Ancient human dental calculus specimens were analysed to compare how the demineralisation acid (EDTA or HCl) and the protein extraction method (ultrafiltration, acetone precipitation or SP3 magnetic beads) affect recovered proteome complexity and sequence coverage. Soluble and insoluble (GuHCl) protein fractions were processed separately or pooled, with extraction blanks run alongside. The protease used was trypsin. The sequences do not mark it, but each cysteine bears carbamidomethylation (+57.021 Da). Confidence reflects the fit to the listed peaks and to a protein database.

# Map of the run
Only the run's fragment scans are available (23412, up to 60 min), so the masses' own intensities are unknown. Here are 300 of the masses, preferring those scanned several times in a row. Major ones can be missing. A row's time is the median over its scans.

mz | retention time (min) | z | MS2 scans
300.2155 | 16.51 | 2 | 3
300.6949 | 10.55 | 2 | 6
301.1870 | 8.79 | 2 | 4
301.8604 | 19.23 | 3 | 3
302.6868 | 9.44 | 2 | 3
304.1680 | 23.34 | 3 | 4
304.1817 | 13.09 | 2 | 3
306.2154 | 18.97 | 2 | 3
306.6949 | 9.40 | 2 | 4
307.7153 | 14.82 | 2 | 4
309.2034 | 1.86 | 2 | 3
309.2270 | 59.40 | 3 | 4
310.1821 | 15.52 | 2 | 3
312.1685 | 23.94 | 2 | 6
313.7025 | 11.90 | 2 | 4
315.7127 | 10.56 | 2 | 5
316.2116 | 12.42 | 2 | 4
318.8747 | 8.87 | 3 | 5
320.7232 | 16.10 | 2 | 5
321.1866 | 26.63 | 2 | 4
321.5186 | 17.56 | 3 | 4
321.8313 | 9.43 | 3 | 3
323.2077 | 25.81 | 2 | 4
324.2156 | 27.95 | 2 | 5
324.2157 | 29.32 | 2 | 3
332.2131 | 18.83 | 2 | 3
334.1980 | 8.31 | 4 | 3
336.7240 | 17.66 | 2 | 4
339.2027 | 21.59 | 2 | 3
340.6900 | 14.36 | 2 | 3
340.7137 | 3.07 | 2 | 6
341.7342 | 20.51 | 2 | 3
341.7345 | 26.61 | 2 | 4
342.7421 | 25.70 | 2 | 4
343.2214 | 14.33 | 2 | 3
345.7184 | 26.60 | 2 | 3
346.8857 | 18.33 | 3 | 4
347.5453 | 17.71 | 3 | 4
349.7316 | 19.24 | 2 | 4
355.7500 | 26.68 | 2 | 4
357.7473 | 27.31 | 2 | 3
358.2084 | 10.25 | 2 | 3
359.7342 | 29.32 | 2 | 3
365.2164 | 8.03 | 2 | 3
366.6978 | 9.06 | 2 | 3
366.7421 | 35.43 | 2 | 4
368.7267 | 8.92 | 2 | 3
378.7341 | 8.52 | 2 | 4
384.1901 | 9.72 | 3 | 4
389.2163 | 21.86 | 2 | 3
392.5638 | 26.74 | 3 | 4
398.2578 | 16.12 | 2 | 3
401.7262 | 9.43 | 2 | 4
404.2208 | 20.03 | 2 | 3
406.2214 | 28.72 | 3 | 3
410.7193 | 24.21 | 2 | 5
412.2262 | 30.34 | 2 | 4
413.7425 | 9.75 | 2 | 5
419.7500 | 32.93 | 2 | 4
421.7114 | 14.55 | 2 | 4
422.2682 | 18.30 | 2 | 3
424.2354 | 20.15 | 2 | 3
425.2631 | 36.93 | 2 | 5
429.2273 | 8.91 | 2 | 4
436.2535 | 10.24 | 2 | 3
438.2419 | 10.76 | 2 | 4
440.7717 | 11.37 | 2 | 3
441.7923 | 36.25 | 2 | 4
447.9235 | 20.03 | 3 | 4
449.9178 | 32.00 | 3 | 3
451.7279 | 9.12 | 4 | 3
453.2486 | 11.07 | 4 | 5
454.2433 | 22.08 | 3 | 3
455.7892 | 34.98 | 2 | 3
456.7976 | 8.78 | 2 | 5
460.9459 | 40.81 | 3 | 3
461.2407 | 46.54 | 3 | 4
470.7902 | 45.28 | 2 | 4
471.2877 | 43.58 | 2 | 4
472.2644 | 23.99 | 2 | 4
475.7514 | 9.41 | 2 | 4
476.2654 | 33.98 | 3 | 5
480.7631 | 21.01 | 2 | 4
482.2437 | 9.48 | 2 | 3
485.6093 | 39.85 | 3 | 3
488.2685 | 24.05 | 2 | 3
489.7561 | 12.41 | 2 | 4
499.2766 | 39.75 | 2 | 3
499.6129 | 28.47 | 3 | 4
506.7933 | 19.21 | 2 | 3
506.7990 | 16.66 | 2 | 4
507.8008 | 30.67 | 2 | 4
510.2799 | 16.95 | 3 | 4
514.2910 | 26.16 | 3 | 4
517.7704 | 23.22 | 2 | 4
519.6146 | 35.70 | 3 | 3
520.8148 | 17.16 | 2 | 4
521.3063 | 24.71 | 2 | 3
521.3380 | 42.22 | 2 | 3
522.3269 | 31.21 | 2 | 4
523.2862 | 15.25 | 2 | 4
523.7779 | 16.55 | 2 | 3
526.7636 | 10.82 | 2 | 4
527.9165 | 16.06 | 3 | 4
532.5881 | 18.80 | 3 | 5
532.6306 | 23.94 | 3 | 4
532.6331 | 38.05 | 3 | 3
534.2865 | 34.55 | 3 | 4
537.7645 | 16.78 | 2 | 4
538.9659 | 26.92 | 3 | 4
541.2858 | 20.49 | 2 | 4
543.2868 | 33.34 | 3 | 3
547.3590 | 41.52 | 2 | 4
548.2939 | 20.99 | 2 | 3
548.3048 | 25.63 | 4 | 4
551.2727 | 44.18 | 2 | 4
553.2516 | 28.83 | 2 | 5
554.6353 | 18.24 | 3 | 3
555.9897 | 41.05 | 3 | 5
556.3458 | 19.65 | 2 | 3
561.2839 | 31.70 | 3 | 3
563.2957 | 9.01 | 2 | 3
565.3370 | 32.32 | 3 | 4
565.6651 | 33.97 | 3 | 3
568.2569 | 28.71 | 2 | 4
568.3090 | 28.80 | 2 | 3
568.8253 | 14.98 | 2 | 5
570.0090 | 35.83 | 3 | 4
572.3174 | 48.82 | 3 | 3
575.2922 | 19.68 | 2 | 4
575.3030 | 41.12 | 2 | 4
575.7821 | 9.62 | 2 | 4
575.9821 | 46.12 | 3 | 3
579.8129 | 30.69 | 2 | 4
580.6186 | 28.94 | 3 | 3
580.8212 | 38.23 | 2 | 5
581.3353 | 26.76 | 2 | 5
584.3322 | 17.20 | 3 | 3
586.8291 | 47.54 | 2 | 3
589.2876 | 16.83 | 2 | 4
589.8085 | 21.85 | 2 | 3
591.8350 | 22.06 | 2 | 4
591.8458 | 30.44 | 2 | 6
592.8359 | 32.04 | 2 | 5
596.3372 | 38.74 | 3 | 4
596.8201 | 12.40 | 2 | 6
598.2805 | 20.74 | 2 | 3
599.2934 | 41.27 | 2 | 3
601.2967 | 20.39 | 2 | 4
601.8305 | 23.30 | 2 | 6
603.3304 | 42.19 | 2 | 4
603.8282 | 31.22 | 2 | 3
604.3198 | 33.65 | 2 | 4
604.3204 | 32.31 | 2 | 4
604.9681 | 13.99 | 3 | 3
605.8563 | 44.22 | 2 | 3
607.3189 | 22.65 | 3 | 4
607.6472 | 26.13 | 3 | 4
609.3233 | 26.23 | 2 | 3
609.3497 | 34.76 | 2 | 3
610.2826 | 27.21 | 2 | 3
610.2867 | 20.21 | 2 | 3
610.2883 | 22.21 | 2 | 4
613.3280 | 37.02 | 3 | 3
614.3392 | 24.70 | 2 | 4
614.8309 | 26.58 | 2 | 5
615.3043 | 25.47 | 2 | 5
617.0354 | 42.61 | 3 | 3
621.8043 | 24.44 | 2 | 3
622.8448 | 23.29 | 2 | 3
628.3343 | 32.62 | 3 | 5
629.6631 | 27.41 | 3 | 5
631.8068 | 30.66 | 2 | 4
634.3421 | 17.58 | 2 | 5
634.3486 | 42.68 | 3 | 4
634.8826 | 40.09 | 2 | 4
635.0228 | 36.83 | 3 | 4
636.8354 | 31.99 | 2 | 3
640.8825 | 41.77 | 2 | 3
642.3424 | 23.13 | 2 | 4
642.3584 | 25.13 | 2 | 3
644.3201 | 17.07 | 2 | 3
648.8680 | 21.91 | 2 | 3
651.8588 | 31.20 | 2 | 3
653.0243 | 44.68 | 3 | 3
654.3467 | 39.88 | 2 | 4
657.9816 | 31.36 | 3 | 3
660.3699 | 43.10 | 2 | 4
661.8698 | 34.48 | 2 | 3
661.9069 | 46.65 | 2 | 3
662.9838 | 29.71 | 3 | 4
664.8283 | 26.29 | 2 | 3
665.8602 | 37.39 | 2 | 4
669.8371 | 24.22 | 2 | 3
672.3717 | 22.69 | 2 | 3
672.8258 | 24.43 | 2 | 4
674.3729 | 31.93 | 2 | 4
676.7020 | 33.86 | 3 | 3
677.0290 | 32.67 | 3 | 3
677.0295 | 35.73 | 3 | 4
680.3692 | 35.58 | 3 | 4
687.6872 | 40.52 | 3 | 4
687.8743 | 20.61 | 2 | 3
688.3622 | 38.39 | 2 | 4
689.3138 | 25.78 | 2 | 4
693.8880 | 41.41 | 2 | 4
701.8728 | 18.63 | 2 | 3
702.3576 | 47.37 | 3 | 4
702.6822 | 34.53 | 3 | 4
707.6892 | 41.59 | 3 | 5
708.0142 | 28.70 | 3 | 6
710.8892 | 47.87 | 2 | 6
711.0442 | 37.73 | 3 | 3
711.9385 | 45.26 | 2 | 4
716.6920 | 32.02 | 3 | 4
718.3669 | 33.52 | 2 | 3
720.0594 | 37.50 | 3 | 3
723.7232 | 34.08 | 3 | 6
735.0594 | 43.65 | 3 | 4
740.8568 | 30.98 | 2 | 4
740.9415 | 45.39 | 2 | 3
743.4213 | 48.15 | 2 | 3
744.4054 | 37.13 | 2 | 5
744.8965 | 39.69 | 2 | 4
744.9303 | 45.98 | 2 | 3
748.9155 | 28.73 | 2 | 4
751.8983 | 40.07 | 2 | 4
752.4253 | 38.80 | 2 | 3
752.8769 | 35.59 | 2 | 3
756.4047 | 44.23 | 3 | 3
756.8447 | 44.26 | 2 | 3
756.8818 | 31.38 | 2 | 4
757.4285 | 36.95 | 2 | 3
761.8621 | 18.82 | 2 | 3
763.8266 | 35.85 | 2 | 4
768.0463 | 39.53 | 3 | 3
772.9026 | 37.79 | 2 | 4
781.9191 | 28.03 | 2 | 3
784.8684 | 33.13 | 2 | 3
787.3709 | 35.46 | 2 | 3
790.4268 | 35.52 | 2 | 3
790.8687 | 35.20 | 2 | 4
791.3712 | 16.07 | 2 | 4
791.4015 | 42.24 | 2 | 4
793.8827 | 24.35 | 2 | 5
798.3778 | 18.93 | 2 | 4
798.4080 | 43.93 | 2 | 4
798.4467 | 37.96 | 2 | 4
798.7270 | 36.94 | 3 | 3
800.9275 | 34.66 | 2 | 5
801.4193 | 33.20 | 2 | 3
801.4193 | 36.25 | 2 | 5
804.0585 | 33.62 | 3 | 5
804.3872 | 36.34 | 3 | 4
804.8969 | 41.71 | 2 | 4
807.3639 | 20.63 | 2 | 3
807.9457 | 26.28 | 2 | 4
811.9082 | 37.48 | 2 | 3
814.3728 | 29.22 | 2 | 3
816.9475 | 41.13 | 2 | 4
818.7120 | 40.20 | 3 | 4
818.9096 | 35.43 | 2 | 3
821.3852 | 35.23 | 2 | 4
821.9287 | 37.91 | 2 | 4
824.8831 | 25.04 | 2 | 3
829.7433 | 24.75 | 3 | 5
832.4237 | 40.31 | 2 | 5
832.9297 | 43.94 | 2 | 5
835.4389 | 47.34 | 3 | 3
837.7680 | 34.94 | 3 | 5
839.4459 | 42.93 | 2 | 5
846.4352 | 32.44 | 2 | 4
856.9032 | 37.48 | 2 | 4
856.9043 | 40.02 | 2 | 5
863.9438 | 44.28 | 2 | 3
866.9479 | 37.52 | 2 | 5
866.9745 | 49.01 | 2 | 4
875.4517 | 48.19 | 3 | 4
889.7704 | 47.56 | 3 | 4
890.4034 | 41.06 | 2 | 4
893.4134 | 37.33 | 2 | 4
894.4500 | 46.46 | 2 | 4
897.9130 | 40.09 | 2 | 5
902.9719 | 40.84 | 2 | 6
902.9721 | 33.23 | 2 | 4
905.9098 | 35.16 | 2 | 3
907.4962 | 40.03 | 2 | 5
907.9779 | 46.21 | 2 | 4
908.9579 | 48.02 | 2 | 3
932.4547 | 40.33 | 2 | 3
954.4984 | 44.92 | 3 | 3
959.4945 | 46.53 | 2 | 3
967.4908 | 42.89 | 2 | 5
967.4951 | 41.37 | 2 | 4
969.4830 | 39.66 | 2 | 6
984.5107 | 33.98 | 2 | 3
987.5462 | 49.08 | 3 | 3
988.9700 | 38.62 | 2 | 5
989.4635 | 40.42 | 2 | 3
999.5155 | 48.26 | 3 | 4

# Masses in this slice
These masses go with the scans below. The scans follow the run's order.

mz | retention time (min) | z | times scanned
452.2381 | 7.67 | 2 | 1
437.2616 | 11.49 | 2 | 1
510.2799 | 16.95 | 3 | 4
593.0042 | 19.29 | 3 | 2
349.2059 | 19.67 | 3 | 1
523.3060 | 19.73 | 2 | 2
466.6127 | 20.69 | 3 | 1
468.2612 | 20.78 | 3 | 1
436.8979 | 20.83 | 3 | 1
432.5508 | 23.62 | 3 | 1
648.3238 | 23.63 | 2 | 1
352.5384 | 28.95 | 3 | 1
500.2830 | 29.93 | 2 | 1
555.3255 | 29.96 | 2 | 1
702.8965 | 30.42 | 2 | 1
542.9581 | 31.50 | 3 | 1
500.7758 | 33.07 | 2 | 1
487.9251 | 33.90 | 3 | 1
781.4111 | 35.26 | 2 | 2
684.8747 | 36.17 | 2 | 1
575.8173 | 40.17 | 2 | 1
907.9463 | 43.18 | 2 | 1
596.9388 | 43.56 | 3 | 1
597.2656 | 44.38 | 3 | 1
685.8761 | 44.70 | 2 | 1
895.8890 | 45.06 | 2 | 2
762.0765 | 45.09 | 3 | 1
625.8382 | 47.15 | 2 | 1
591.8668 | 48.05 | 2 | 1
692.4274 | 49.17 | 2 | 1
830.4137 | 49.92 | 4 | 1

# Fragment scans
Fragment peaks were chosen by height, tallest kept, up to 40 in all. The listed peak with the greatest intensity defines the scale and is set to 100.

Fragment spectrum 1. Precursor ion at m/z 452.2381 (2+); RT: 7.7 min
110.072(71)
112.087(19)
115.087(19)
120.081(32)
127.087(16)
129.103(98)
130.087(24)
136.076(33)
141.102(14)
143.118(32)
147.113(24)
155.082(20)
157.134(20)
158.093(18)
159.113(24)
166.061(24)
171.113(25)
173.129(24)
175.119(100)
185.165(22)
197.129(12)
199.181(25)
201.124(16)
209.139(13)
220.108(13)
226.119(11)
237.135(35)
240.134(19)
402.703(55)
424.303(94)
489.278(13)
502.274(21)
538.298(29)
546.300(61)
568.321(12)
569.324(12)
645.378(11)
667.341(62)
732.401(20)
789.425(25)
Annotated peaks:
110.072  Imm-H
112.087  Imm-R-NH3
136.076  Imm-Y
158.093  y1-NH3
175.119  y1
209.139  a2
237.135  b2
402.703  y6^2+
538.298  y4
667.341  y5
Candidates, best first:
1. VHEYLSR	very weak, 35%
2. VHEYISR	very weak, 35%
I/L variants: identical fragment masses.

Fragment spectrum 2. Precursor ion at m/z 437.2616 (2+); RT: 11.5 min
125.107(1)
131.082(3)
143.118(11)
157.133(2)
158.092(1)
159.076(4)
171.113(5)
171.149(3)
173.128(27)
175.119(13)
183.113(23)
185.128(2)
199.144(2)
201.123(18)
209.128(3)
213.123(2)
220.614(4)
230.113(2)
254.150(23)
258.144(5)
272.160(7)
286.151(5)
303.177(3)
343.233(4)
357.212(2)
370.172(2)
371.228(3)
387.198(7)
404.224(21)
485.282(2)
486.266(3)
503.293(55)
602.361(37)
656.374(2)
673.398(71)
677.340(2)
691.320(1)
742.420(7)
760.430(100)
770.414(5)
Annotated peaks:
131.082  int TG-CO
143.118  int AV-CO
157.133  int LA-CO
158.092  y1-NH3
159.076  int TG
171.113  int AV
171.149  int VV-CO
173.128  a2
175.119  y1
183.113  b2-H2O
185.128  int LA
199.144  int VV
201.123  b2
230.113  int ATG
254.150  b3-H2O
272.160  b3
343.233  a4
371.228  b4
387.198  y4-NH3
404.224  y4
485.282  y5-H2O
486.266  y5-NH3
503.293  y5
602.361  y6
656.374  y7-NH3
673.398  y7
Candidates, best first:
1. SLAVVATGR	strong, 85%

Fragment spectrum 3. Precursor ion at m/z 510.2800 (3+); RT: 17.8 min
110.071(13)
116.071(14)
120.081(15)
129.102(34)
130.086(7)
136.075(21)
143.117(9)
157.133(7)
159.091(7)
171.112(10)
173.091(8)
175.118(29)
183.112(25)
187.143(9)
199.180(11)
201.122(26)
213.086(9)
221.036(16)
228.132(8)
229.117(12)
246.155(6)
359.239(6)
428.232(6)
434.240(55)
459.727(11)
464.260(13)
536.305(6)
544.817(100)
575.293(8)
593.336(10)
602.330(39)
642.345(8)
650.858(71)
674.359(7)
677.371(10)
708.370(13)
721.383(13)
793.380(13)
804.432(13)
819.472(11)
Annotated peaks:
120.081  Imm-F
175.118  y1
201.122  a2
213.086  int N(+0.98)P
229.117  b2
246.155  y2
359.239  y3
434.240  y11^3+
536.305  y9-NH3^2+
544.817  y9^2+
593.336  y5
602.330  y10^2+
650.858  y11^2+
708.370  y12^2+
804.432  y7
Candidates, best first:
1. LN(+0.98)PDKRPNSFLAR	very strong, 99%

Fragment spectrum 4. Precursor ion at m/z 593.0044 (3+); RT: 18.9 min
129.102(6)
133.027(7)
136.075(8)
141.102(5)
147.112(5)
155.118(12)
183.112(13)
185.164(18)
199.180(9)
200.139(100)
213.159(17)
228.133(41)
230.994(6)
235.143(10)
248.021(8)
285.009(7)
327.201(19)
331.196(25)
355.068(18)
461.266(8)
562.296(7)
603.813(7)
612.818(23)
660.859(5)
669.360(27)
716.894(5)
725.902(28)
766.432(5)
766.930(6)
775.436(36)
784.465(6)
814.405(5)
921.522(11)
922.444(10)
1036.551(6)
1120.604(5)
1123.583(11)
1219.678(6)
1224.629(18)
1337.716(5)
Annotated peaks: nothing assigned
Candidates, best first: no reliable match

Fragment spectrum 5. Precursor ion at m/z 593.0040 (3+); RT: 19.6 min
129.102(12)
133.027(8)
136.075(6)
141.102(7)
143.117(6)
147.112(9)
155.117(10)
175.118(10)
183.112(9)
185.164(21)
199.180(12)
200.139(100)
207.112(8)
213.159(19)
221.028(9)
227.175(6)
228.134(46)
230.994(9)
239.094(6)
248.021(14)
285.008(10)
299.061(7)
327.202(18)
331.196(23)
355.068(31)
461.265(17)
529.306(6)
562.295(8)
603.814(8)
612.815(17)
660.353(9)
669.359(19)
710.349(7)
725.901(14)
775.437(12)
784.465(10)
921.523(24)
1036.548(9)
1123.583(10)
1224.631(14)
Annotated peaks: nothing assigned
Candidates, best first: unidentified

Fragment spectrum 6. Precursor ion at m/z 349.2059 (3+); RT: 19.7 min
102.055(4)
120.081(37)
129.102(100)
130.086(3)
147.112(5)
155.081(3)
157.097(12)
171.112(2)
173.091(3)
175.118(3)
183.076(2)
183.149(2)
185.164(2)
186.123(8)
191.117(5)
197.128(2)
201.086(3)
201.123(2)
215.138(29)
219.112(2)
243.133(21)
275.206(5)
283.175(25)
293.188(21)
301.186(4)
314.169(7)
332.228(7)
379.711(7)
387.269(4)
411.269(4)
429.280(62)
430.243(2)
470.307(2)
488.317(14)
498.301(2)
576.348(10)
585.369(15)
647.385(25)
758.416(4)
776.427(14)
Annotated peaks:
102.055  Imm-E
120.081  Imm-F
129.102  a2
130.086  y1-NH3
147.112  y1
155.081  int PG
157.097  b2
173.091  int EA-CO
183.076  int EA-H2O
186.123  int GK
191.117  int AF-CO
201.086  int EA
215.138  int LE-CO
219.112  int AF
243.133  int LE
275.206  y2
283.175  int PGK
314.169  int LEA
332.228  y3
379.711  y7-H2O^2+
411.269  y4-H2O
429.280  y4
430.243  int FPGK
576.348  y5
647.385  y6
758.416  y7-H2O
776.427  y7
Candidates, best first:
1. GVLEAFPGKK	very strong, 99%

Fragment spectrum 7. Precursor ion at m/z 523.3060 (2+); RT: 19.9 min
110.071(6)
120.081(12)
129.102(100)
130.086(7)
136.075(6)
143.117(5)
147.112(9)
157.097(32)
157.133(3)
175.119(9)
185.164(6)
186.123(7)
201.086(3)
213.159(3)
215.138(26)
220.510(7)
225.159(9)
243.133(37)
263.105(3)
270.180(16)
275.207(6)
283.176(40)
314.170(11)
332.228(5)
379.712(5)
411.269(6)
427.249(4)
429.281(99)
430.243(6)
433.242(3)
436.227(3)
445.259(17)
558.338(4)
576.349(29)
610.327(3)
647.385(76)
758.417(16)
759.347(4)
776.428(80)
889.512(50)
The same neutral mass as scan 6, at another charge and at about the same time. Shared peaks include scan 6's b2, y1, y2, y3, y4, y5, y6 and y7.
Annotated peaks:
120.081  Imm-F
129.102  a2
130.086  y1-NH3
147.112  y1
157.097  b2
185.164  int VL-CO
186.123  int GK
201.086  int EA
213.159  int VL
215.138  int LE-CO
243.133  int LE
270.180  b3
275.207  y2
283.176  int PGK
314.170  int LEA
332.228  y3
379.712  y7-H2O^2+
411.269  y4-H2O
429.281  y4
430.243  int FPGK
445.259  y8^2+
576.349  y5
647.385  y6
758.417  y7-H2O
776.428  y7
889.512  y8
Candidates, best first:
1. GVLEAFPGKK	very strong, 99%

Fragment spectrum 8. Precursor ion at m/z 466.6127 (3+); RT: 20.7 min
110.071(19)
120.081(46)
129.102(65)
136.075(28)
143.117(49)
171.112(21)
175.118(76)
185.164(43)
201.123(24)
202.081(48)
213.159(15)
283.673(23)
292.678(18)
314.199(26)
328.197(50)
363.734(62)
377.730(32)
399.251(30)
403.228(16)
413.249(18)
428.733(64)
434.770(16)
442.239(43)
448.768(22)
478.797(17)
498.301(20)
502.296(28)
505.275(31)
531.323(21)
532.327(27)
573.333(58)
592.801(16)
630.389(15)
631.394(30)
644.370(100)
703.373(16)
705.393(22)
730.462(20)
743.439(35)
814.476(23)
Annotated peaks:
175.118  y1
283.673  b5-H2O^2+
292.678  b5^2+
328.197  b6^2+
377.730  b7^2+
403.228  y3
413.249  b8^2+
448.768  b9^2+
498.301  b10^2+
502.296  y4
573.333  y5
644.370  y6
743.439  y7
814.476  y8
Candidates, best first:
1. RGIEKAVAAVVER	very strong, 99%

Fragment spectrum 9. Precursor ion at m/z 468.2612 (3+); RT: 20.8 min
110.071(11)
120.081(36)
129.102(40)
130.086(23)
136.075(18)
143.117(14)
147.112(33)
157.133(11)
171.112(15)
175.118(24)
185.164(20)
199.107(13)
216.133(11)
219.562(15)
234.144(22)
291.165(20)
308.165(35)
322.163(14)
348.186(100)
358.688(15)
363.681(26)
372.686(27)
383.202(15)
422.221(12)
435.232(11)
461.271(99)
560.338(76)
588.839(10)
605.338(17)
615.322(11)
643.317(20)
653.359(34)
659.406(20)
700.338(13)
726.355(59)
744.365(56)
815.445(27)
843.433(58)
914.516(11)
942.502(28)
Annotated peaks:
120.081  Imm-F
129.102  y1-H2O
130.086  y1-NH3
147.112  y1
216.133  y2-H2O
234.144  y2
322.163  b5^2+
422.221  b7^2+
461.271  y4
560.338  y5
615.322  a5
643.317  b5
843.433  b7
942.502  b8
Candidates, best first:
1. (-17.03)-QEVFRSLVNLSK	strong, 85%

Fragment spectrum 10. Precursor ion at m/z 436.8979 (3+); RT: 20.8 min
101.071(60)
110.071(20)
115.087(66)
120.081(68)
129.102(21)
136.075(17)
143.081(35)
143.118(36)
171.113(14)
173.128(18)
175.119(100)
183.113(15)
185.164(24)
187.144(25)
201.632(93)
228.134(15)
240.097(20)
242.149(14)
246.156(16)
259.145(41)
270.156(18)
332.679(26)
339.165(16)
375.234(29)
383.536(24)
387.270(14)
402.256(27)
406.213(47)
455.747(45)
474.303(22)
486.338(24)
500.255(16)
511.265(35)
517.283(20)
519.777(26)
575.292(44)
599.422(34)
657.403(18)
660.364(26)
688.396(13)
Annotated peaks:
101.071  Imm-Q
115.087  a2
120.081  Imm-F
143.081  b2
175.119  y1
201.632  y3^2+
228.134  int QV
259.145  y4^2+
332.679  y5^2+
402.256  y3
406.213  y6^2+
455.747  y7^2+
500.255  y4-NH3
511.265  y8-NH3^2+
517.283  y4
519.777  y8^2+
575.292  y9-NH3^2+
Candidates, best first:
1. AAQQVFFDARR	very strong, 99%

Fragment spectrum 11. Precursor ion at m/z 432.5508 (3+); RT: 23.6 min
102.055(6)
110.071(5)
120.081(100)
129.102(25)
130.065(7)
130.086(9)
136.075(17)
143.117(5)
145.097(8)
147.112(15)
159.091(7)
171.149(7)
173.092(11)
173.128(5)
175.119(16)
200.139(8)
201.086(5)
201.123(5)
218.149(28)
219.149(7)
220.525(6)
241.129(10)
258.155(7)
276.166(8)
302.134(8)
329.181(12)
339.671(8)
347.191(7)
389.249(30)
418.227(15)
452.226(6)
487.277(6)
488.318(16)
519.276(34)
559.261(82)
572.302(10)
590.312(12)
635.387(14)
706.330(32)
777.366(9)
Annotated peaks:
102.055  Imm-E
120.081  Imm-F
129.102  y1-H2O
130.086  y1-NH3
145.097  int AT-CO
147.112  y1
159.091  Imm-W
173.092  int AT
200.139  y2-H2O
201.086  int AE
201.123  y2-NH3
218.149  y2
241.129  b2-NH3
258.155  b2
302.134  int TAE
329.181  y3-H2O
347.191  y3
418.227  y4
519.276  y5
559.261  b4
572.302  y6-H2O
590.312  y6
706.330  b5
777.366  b6
Candidates, best first:
1. TRWDFATAEAK	very strong, 99%

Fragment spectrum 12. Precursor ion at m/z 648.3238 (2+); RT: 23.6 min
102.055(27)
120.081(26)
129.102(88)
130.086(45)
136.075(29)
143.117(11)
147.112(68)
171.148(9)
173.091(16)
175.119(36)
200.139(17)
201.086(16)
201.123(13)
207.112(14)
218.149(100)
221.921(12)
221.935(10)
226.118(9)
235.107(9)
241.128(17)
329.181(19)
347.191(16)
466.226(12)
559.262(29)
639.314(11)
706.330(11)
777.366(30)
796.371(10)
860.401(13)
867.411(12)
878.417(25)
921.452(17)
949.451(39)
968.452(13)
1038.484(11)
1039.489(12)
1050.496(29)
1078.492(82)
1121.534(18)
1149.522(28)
The same neutral mass as scan 11, in a different charge state and at about the same time. Recurring here: that scan's b4, b5, b6, y1, y2 and y3.
Annotated peaks:
102.055  Imm-E
120.081  Imm-F
129.102  y1-H2O
130.086  y1-NH3
147.112  y1
173.091  int AT
200.139  y2-H2O
201.086  int AE
201.123  y2-NH3
218.149  y2
241.128  b2-NH3
329.181  y3-H2O
347.191  y3
466.226  b8-H2O^2+
559.262  b4
639.314  precursor-H2O^2+
706.330  b5
777.366  b6
860.401  b7-H2O
878.417  b7
921.452  a8
949.451  b8
1038.484  y9
1039.489  y9 iso1
1050.496  a9
1078.492  b9
1121.534  a10
1149.522  b10
Candidates, best first:
1. TRWDFATAEAK	very strong, 99%

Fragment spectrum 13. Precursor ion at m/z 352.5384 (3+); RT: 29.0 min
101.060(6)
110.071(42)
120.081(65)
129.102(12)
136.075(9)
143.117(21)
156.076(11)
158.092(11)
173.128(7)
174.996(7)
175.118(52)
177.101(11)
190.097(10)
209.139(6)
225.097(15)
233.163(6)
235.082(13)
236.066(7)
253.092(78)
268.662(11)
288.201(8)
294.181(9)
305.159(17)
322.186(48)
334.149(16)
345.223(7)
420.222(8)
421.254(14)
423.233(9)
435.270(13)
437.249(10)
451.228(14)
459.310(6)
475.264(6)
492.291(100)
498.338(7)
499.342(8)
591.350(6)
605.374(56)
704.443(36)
Annotated peaks:
110.071  Imm-H
120.081  Imm-F
158.092  y1-NH3
175.118  y1
225.097  int DH-CO
253.092  int DH
305.159  y2-NH3
322.186  y2
334.149  b3-H2O
421.254  y7^2+
423.233  a4
435.270  y3
451.228  b4
475.264  y4-NH3
492.291  y4
605.374  y5
704.443  y6
Candidates, best first:
1. VDHVIGLFR	very strong, 99%

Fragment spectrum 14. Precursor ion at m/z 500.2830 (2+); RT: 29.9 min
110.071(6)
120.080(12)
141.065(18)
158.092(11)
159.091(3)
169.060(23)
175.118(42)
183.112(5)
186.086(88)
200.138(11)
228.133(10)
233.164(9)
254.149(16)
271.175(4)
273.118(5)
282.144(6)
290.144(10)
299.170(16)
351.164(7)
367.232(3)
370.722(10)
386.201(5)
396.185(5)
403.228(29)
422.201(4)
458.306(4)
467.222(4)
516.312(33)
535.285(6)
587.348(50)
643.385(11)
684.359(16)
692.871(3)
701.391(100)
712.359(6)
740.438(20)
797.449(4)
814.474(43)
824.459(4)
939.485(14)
Annotated peaks:
158.092  a2
169.060  b2-NH3
175.118  y1
186.086  b2
200.138  int NI-CO
228.133  int NI
271.175  a3
273.118  y2-NH3
282.144  b3-NH3
290.144  y2
299.170  b3
386.201  y3-NH3
396.185  b4-NH3
403.228  y3
467.222  b5-NH3
516.312  y4
587.348  y5
684.359  y6-NH3
701.391  y6
797.449  y7-NH3
814.474  y7
Candidates, best first:
1. ANINALLDR	very strong, 99%

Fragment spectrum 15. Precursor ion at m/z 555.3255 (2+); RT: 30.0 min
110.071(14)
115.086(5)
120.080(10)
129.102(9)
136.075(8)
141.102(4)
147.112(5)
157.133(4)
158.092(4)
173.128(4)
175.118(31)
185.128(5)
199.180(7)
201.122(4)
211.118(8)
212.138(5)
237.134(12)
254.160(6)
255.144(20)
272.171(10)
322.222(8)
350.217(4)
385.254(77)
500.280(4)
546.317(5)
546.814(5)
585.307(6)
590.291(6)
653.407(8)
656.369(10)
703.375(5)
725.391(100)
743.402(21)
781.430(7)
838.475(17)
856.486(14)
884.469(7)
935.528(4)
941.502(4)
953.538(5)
Annotated peaks:
157.133  int LA-CO
158.092  y1-NH3
175.118  y1
185.128  int LA
254.160  y2-H2O
255.144  y2-NH3
272.171  y2
385.254  y3
500.280  y4
546.317  precursor-H2O^2+
546.814  precursor-NH3^2+
656.369  y6
725.391  b7
838.475  b8
935.528  b9
Candidates, best first:
1. (+42.01)-ARLAGVDLPR	strong, 85%

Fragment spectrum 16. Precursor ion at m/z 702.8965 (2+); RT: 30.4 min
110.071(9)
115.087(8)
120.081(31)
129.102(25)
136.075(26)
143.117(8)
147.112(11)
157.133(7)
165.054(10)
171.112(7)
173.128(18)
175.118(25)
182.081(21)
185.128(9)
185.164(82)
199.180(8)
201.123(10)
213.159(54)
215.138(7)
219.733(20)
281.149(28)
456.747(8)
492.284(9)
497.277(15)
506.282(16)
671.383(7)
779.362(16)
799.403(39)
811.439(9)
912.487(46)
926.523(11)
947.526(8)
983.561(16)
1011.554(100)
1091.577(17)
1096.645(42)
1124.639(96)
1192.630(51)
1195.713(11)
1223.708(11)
Annotated peaks:
136.075  Imm-Y
157.133  int AL-CO
173.128  int VT-CO
182.081  y1
185.128  int AL
185.164  a2
201.123  int VT
213.159  b2
281.149  y2
506.282  b11^2+
671.383  b7
947.526  y9
983.561  a11
1011.554  b11
1091.577  y11
1096.645  a12
1124.639  b12
1192.630  y12
1195.713  a13
1223.708  b13
Candidates, best first:
1. LVTGSGRPTAALVY	very strong, 99%

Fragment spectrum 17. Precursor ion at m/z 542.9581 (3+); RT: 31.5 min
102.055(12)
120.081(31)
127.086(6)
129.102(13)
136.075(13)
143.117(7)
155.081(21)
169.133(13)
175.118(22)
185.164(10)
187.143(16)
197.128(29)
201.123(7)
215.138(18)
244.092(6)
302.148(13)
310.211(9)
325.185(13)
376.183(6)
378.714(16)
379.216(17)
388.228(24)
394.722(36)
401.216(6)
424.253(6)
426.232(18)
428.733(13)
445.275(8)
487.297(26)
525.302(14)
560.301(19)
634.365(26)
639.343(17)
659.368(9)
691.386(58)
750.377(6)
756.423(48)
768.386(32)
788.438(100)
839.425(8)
Annotated peaks: nothing assigned
Candidates, best first: no reliable match

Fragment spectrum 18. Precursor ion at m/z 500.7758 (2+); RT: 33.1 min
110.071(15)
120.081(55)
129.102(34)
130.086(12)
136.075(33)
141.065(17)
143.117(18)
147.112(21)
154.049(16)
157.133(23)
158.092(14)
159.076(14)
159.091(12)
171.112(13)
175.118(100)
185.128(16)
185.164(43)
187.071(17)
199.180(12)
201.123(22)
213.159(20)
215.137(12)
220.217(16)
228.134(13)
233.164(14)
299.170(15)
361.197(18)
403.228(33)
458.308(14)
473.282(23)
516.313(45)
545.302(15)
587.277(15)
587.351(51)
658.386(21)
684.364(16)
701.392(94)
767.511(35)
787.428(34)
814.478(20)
Compared with scan 14, this peptide measures about 0.99 Da heavier. Shared peaks include scan 14's y1, y3, y4, y5, y6 and y7. Moved by the same mass: that scan's b2 to 187.071.
Annotated peaks:
158.092  y1-NH3
159.076  a2
175.118  y1
187.071  b2
299.170  int INA
403.228  y3
516.313  y4
587.351  y5
684.364  y6-NH3
701.392  y6
814.478  y7
Candidates, best first:
1. AN(+0.98)INALLDR	very strong, 98%

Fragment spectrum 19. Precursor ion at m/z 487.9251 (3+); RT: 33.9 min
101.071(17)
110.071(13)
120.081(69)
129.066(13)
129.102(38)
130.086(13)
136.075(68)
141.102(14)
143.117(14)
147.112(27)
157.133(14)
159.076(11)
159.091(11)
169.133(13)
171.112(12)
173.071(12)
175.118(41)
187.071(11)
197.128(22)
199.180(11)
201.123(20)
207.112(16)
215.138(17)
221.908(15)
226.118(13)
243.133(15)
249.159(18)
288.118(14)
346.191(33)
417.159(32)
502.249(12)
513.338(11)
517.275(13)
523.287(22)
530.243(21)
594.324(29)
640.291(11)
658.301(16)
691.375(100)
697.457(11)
Annotated peaks:
101.071  Imm-Q
129.066  int AG
129.102  y1-H2O
130.086  y1-NH3
136.075  Imm-Y
147.112  y1
159.076  b2
187.071  int GE
215.138  int EI-CO
226.118  int PAG
243.133  int EI
288.118  b3
346.191  y7^2+
417.159  b4
502.249  a5
523.287  y5
530.243  b5
594.324  y6
640.291  b6-H2O
658.301  b6
691.375  y7
Candidates, best first:
1. TGEEIQIPAGYGVK	very strong, 99%

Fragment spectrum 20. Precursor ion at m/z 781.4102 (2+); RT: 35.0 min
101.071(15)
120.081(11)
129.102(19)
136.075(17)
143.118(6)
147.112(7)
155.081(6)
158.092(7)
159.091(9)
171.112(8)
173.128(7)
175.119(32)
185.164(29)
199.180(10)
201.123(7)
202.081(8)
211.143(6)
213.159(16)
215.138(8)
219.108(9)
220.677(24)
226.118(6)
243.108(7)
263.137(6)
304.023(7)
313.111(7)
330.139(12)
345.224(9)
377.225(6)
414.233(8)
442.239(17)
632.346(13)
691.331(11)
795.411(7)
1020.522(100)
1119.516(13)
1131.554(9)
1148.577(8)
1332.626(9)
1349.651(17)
Annotated peaks:
101.071  Imm-Q
136.075  Imm-Y
158.092  y1-NH3
159.091  Imm-W
175.119  y1
185.164  a2
202.081  int SN
213.159  b2
226.118  int QP
243.108  int NQ
330.139  int SNQ
414.233  b4
632.346  y5
795.411  y6
1020.522  y8
1131.554  y9-NH3
1148.577  y9
1332.626  y11-NH3
1349.651  y11
Candidates, best first:
1. LVSNQPQYSALWR	very strong, 99%

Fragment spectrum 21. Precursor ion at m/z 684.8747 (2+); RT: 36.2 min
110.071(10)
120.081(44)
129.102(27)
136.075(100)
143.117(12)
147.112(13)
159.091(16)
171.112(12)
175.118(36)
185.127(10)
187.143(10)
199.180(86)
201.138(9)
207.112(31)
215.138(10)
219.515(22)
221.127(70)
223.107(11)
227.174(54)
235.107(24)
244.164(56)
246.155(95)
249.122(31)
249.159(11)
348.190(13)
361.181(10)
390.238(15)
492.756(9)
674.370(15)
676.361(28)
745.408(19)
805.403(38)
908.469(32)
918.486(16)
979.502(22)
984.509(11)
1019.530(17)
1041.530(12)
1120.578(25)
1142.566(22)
Annotated peaks:
129.102  y1-H2O
136.075  Imm-Y
147.112  y1
187.143  int TI-CO
199.180  a2
207.112  int YA-CO
215.138  int TI
227.174  b2
235.107  int YA
244.164  y2
348.190  int LYA
390.238  b3
674.370  y6
676.361  precursor-NH3^2+
745.408  y7
908.469  y8
979.502  y9
1142.566  y10
Candidates, best first:
1. LLYAYAESTIPK	very strong, 99%

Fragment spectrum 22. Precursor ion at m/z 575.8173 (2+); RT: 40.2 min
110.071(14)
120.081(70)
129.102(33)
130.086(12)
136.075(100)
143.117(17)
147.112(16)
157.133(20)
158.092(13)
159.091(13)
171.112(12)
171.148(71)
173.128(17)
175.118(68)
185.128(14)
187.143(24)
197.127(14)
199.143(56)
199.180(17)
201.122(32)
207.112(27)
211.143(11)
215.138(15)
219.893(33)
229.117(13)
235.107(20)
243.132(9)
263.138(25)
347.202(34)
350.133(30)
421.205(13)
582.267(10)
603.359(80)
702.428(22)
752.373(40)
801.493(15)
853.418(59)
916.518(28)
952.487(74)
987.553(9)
Annotated peaks: nothing assigned
Candidates, best first: none found

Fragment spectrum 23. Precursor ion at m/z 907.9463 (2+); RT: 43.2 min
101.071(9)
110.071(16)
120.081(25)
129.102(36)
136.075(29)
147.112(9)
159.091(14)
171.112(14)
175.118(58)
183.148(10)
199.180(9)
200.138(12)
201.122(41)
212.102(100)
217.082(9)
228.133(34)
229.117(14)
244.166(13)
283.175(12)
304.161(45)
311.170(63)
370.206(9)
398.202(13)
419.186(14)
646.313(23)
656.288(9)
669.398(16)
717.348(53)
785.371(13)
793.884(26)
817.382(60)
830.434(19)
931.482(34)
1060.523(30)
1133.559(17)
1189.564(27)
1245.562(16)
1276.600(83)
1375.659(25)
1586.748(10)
Annotated peaks:
175.118  y1
200.138  int NL-CO
201.122  a2
212.102  int PN
217.082  int SE
228.133  int NL
229.117  b2
304.161  y2
311.170  int PNV
398.202  int PNVS
419.186  y3
646.313  y5
656.288  int PNVSEE
717.348  y6
785.371  y14-NH3^2+
793.884  y14^2+
830.434  y7
931.482  y8
1060.523  y9
1189.564  y10
1276.600  y11
1375.659  y12
1586.748  y14
Candidates, best first:
1. DIPNVSEETLANLDER	very strong, 99%

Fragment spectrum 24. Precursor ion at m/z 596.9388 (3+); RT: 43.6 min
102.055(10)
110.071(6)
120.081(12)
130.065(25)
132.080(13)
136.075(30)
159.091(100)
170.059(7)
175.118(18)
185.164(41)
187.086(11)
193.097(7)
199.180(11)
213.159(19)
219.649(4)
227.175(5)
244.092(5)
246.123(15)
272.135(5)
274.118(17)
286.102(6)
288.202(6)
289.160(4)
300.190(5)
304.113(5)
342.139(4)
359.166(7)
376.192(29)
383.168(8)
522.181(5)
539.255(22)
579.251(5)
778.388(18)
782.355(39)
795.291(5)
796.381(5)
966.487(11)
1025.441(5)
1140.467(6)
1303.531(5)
Annotated peaks:
102.055  Imm-E
136.075  Imm-Y
159.091  Imm-W
175.118  y1
185.164  a2
213.159  b2
244.092  int NE
246.123  int SW-CO
272.135  y2-NH3
274.118  int SW
289.160  y2
300.190  b3
359.166  y3-NH3
376.192  y3
383.168  y6-NH3^2+
522.181  int YDNE
539.255  y4
579.251  y5-NH3
782.355  y6
1025.441  y8
1140.467  y9
1303.531  y10
Candidates, best first:
1. VLSWYDNEWGYSNR	very strong, 99%

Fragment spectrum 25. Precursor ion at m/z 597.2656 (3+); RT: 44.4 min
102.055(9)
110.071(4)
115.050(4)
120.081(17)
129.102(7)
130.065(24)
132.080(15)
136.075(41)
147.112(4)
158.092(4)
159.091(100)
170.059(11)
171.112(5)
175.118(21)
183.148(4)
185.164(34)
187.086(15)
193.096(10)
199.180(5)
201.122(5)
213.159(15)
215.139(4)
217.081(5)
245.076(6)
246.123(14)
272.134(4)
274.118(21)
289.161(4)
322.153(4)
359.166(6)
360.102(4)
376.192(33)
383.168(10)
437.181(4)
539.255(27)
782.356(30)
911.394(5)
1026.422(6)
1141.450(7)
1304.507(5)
Relative to scan 24, this peptide measures about 0.98 Da heavier. Shared peaks include that scan's b2, y1, y2, y3, y4 and y6. Shifted by that mass: scan 24's y8 to 1026.422, y9 to 1141.450, y10 to 1304.507.
Annotated peaks:
102.055  Imm-E
136.075  Imm-Y
158.092  y1-NH3
159.091  Imm-W
175.118  y1
185.164  a2
201.122  int LS
213.159  b2
217.081  int N(+0.98)E-CO
245.076  int N(+0.98)E
246.123  int SW-CO
272.134  y2-NH3
274.118  int SW
289.161  y2
359.166  y3-NH3
360.102  int DN(+0.98)E
376.192  y3
383.168  y6-NH3^2+
437.181  int SWY
539.255  y4
782.356  y6
911.394  y7
1026.422  y8
1141.450  y9
1304.507  y10
Candidates, best first:
1. VLSWYDN(+0.98)EWGYSNR	very strong, 99%

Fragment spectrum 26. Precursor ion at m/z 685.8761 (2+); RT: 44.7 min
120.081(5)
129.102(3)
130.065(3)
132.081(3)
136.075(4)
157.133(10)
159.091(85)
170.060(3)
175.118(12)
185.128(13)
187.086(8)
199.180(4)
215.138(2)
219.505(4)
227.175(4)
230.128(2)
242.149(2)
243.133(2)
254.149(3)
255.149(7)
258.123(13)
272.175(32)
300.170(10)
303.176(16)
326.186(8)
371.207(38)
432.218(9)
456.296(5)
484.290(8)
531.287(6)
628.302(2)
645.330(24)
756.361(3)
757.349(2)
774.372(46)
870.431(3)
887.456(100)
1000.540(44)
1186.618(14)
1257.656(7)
Annotated peaks:
157.133  a2
159.091  Imm-W
175.118  y1
185.128  b2
199.180  int IL-CO
215.138  int LE-CO
227.175  int IL
230.128  int AW-CO
243.133  int LE
258.123  int AW
272.175  int WI-CO
300.170  int WI
303.176  y3
371.207  b3
432.218  y4
456.296  a4
484.290  b4
531.287  y5
628.302  y6-NH3
645.330  y6
756.361  y7-H2O
757.349  y7-NH3
774.372  y7
870.431  y8-NH3
887.456  y8
1000.540  y9
1186.618  y10
1257.656  y11
Candidates, best first:
1. IAWILENVEGAR	very strong, 99%

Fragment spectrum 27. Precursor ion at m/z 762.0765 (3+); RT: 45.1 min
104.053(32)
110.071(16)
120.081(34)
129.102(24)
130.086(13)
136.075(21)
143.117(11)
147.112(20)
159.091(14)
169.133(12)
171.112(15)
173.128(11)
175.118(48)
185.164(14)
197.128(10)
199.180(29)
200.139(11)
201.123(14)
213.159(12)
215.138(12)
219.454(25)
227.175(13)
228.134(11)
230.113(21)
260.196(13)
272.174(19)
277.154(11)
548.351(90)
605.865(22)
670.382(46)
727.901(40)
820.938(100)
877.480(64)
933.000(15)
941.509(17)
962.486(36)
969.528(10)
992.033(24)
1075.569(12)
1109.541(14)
Annotated peaks:
104.053  Imm-M
143.117  a2
159.091  Imm-W
169.133  int PV-CO
171.112  b2
173.128  int VT-CO
175.118  y1
185.164  int VL-CO
197.128  int PV
201.123  int VT
213.159  int VL
230.113  int TQ
548.351  y10^2+
605.865  y11^2+
670.382  y12^2+
727.901  y13^2+
820.938  y14^2+
877.480  y15^2+
933.000  y16-NH3^2+
941.509  y16^2+
992.033  y17^2+
Candidates, best first:
1. LGMTQIWDEN(+0.98)GVLRPVTVVR	very strong, 98%

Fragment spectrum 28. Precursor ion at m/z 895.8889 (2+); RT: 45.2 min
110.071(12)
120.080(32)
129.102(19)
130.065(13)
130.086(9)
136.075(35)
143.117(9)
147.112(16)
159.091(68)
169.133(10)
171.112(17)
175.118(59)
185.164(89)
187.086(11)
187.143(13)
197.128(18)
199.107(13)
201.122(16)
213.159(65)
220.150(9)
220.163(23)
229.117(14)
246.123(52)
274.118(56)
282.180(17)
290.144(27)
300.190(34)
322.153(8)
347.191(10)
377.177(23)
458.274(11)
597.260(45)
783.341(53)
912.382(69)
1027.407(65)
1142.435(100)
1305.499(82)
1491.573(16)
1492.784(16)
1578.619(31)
Against scan 25, this peptide measures about 0.99 Da heavier. Recurring here: that scan's b2 and y1. Shifted by that mass: that scan's y2 to 290.144, y3 to 377.177, y6 to 783.341, y7 to 912.382, y8 to 1027.407.
Annotated peaks:
136.075  Imm-Y
159.091  Imm-W
175.118  y1
185.164  a2
201.122  int LS
213.159  b2
246.123  int SW-CO
274.118  int SW
282.180  b3-H2O
290.144  y2
300.190  b3
377.177  y3
597.260  y5
783.341  y6
912.382  y7
1027.407  y8
1142.435  y9
1305.499  y10
1491.573  y11
1578.619  y12
Candidates, best first:
1. VLSWYDN(+0.98)EWGYSN(+0.98)R	very strong, 99%

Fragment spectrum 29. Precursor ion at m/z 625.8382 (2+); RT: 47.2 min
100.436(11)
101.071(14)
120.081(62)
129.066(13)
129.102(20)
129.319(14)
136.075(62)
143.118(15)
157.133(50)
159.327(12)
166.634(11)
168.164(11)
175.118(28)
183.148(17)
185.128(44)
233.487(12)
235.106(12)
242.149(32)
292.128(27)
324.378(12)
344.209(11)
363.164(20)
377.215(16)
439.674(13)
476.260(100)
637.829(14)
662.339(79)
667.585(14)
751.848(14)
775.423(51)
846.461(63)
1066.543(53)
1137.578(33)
Annotated peaks:
101.071  int AG-CO
120.081  Imm-F
129.066  int AG
136.075  Imm-Y
157.133  a2
175.118  y1
185.128  b2
235.106  int YA
242.149  b3
292.128  int AGY
363.164  int AGYA
476.260  y4
662.339  y5
846.461  y7
1066.543  y9
1137.578  y10
Candidates, best first:
1. IAGYALWPFGR	very strong, 99%

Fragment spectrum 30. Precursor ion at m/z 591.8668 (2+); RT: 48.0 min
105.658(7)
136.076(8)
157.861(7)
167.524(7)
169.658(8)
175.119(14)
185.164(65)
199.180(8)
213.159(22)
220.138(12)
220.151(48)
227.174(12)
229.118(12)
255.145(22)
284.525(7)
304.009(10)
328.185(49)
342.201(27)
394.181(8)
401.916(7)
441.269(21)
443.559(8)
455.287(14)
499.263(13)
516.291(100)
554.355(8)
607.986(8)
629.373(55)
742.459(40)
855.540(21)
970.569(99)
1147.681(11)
Annotated peaks:
175.119  y1
185.164  a2
199.180  int LL-CO
213.159  b2
227.174  int LL
229.118  int ID
255.145  y2-NH3
328.185  b3
342.201  int IDL
441.269  b4
455.287  int IDLL
499.263  y4-NH3
516.291  y4
554.355  b5
629.373  y5
742.459  y6
855.540  y7
970.569  y8
Candidates, best first:
1. VIDLLIPFPR	very strong, 99%

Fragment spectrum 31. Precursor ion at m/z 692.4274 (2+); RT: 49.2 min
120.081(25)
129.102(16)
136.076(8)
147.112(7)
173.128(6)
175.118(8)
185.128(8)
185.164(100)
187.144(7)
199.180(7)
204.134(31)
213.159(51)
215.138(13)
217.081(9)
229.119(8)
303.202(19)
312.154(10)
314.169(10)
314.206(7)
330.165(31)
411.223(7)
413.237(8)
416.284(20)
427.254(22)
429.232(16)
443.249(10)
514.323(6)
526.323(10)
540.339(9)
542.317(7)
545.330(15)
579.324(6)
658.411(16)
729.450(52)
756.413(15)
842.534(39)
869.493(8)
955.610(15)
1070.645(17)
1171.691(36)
Annotated peaks:
129.102  y1-H2O
147.112  y1
185.128  int IA
185.164  a2
187.144  int LT-CO
204.134  y2
213.159  b2
215.138  int LT
217.081  int TD
229.119  int DL
303.202  y3
312.154  int LTD-H2O
314.169  int ALE
314.206  b3
330.165  int LTD
411.223  b4-H2O
413.237  int DLIA
416.284  y4
427.254  int IALE
429.232  b4
443.249  int LTDL
514.323  a5
542.317  b5
545.330  y5
658.411  y6
729.450  y7
842.534  y8
955.610  y9
1070.645  y10
1171.691  y11
Candidates, best first:
1. VLTDLIALELVGK	very strong, 99%

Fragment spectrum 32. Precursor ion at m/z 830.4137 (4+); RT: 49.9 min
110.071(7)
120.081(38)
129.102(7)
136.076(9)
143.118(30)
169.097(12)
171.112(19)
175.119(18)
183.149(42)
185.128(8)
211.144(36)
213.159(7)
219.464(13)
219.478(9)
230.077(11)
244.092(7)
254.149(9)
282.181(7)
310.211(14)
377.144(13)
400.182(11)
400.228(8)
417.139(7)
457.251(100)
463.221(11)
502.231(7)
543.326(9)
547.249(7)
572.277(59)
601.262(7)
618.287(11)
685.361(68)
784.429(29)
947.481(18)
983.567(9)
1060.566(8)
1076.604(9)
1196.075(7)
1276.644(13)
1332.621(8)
Annotated peaks:
110.071  Imm-H
120.081  Imm-F
143.118  a2
169.097  int AP
171.112  b2
175.119  y1
183.149  int PI-CO
211.144  int PI
213.159  int IV
230.077  int ND
244.092  int DQ
282.181  int API
310.211  int PIV
377.144  int NDF
400.182  b4
400.228  y3
457.251  y4
547.249  b5
572.277  y5
601.262  b6-NH3
618.287  b6
685.361  y6
Candidates, best first:
1. GLNDFAPIVSGIMTTIHAFTGDQM(+15.99)PLDGPQR isolated at M+3	very weak, 35%
2. GLNDFAPIVSGIM(+15.99)TTIHAFTGDQMPLDGPQR isolated at M+3	very weak, 30%
3. GLNDFAPIVSGIMTTIHAFTGDQMP(+15.99)LDGPQR isolated at M+3	very weak, 15%
4. GLNDFAP(+15.99)IVSGIMTTIHAFTGDQMPLDGPQR isolated at M+3	very weak, 10%
Positional isomers that this scan does not fully resolve.

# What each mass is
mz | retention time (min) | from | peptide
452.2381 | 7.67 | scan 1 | VHEYLSR (only a guess)
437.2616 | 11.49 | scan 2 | SLAVVATGR
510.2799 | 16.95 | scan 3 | LN(+0.98)PDKRPNSFLAR
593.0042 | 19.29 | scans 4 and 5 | not assigned
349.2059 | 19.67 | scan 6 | GVLEAFPGKK
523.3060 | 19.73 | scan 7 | GVLEAFPGKK
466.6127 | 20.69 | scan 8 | RGIEKAVAAVVER
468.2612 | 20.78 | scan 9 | (-17.03)-QEVFRSLVNLSK
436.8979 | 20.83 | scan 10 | AAQQVFFDARR
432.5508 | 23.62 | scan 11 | TRWDFATAEAK
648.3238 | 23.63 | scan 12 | TRWDFATAEAK
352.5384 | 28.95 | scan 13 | VDHVIGLFR
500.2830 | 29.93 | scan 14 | ANINALLDR
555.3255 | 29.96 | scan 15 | (+42.01)-ARLAGVDLPR
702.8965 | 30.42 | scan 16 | LVTGSGRPTAALVY
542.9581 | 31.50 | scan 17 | not assigned
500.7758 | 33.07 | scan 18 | AN(+0.98)INALLDR
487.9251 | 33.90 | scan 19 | TGEEIQIPAGYGVK
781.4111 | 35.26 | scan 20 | LVSNQPQYSALWR
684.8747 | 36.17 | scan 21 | LLYAYAESTIPK
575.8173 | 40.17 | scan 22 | not assigned
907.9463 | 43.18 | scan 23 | DIPNVSEETLANLDER
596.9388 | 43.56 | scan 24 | VLSWYDNEWGYSNR
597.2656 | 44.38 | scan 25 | VLSWYDN(+0.98)EWGYSNR
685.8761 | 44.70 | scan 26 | IAWILENVEGAR
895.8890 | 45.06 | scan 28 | VLSWYDN(+0.98)EWGYSN(+0.98)R
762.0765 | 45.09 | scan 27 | LGMTQIWDEN(+0.98)GVLRPVTVVR
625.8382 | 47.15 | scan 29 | IAGYALWPFGR
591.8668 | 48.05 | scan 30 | VIDLLIPFPR
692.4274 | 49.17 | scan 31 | VLTDLIALELVGK
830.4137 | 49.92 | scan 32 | GLNDFAPIVSGIMTTIHAFTGDQM(+15.99)PLDGPQR isolated at M+3 (site uncertain)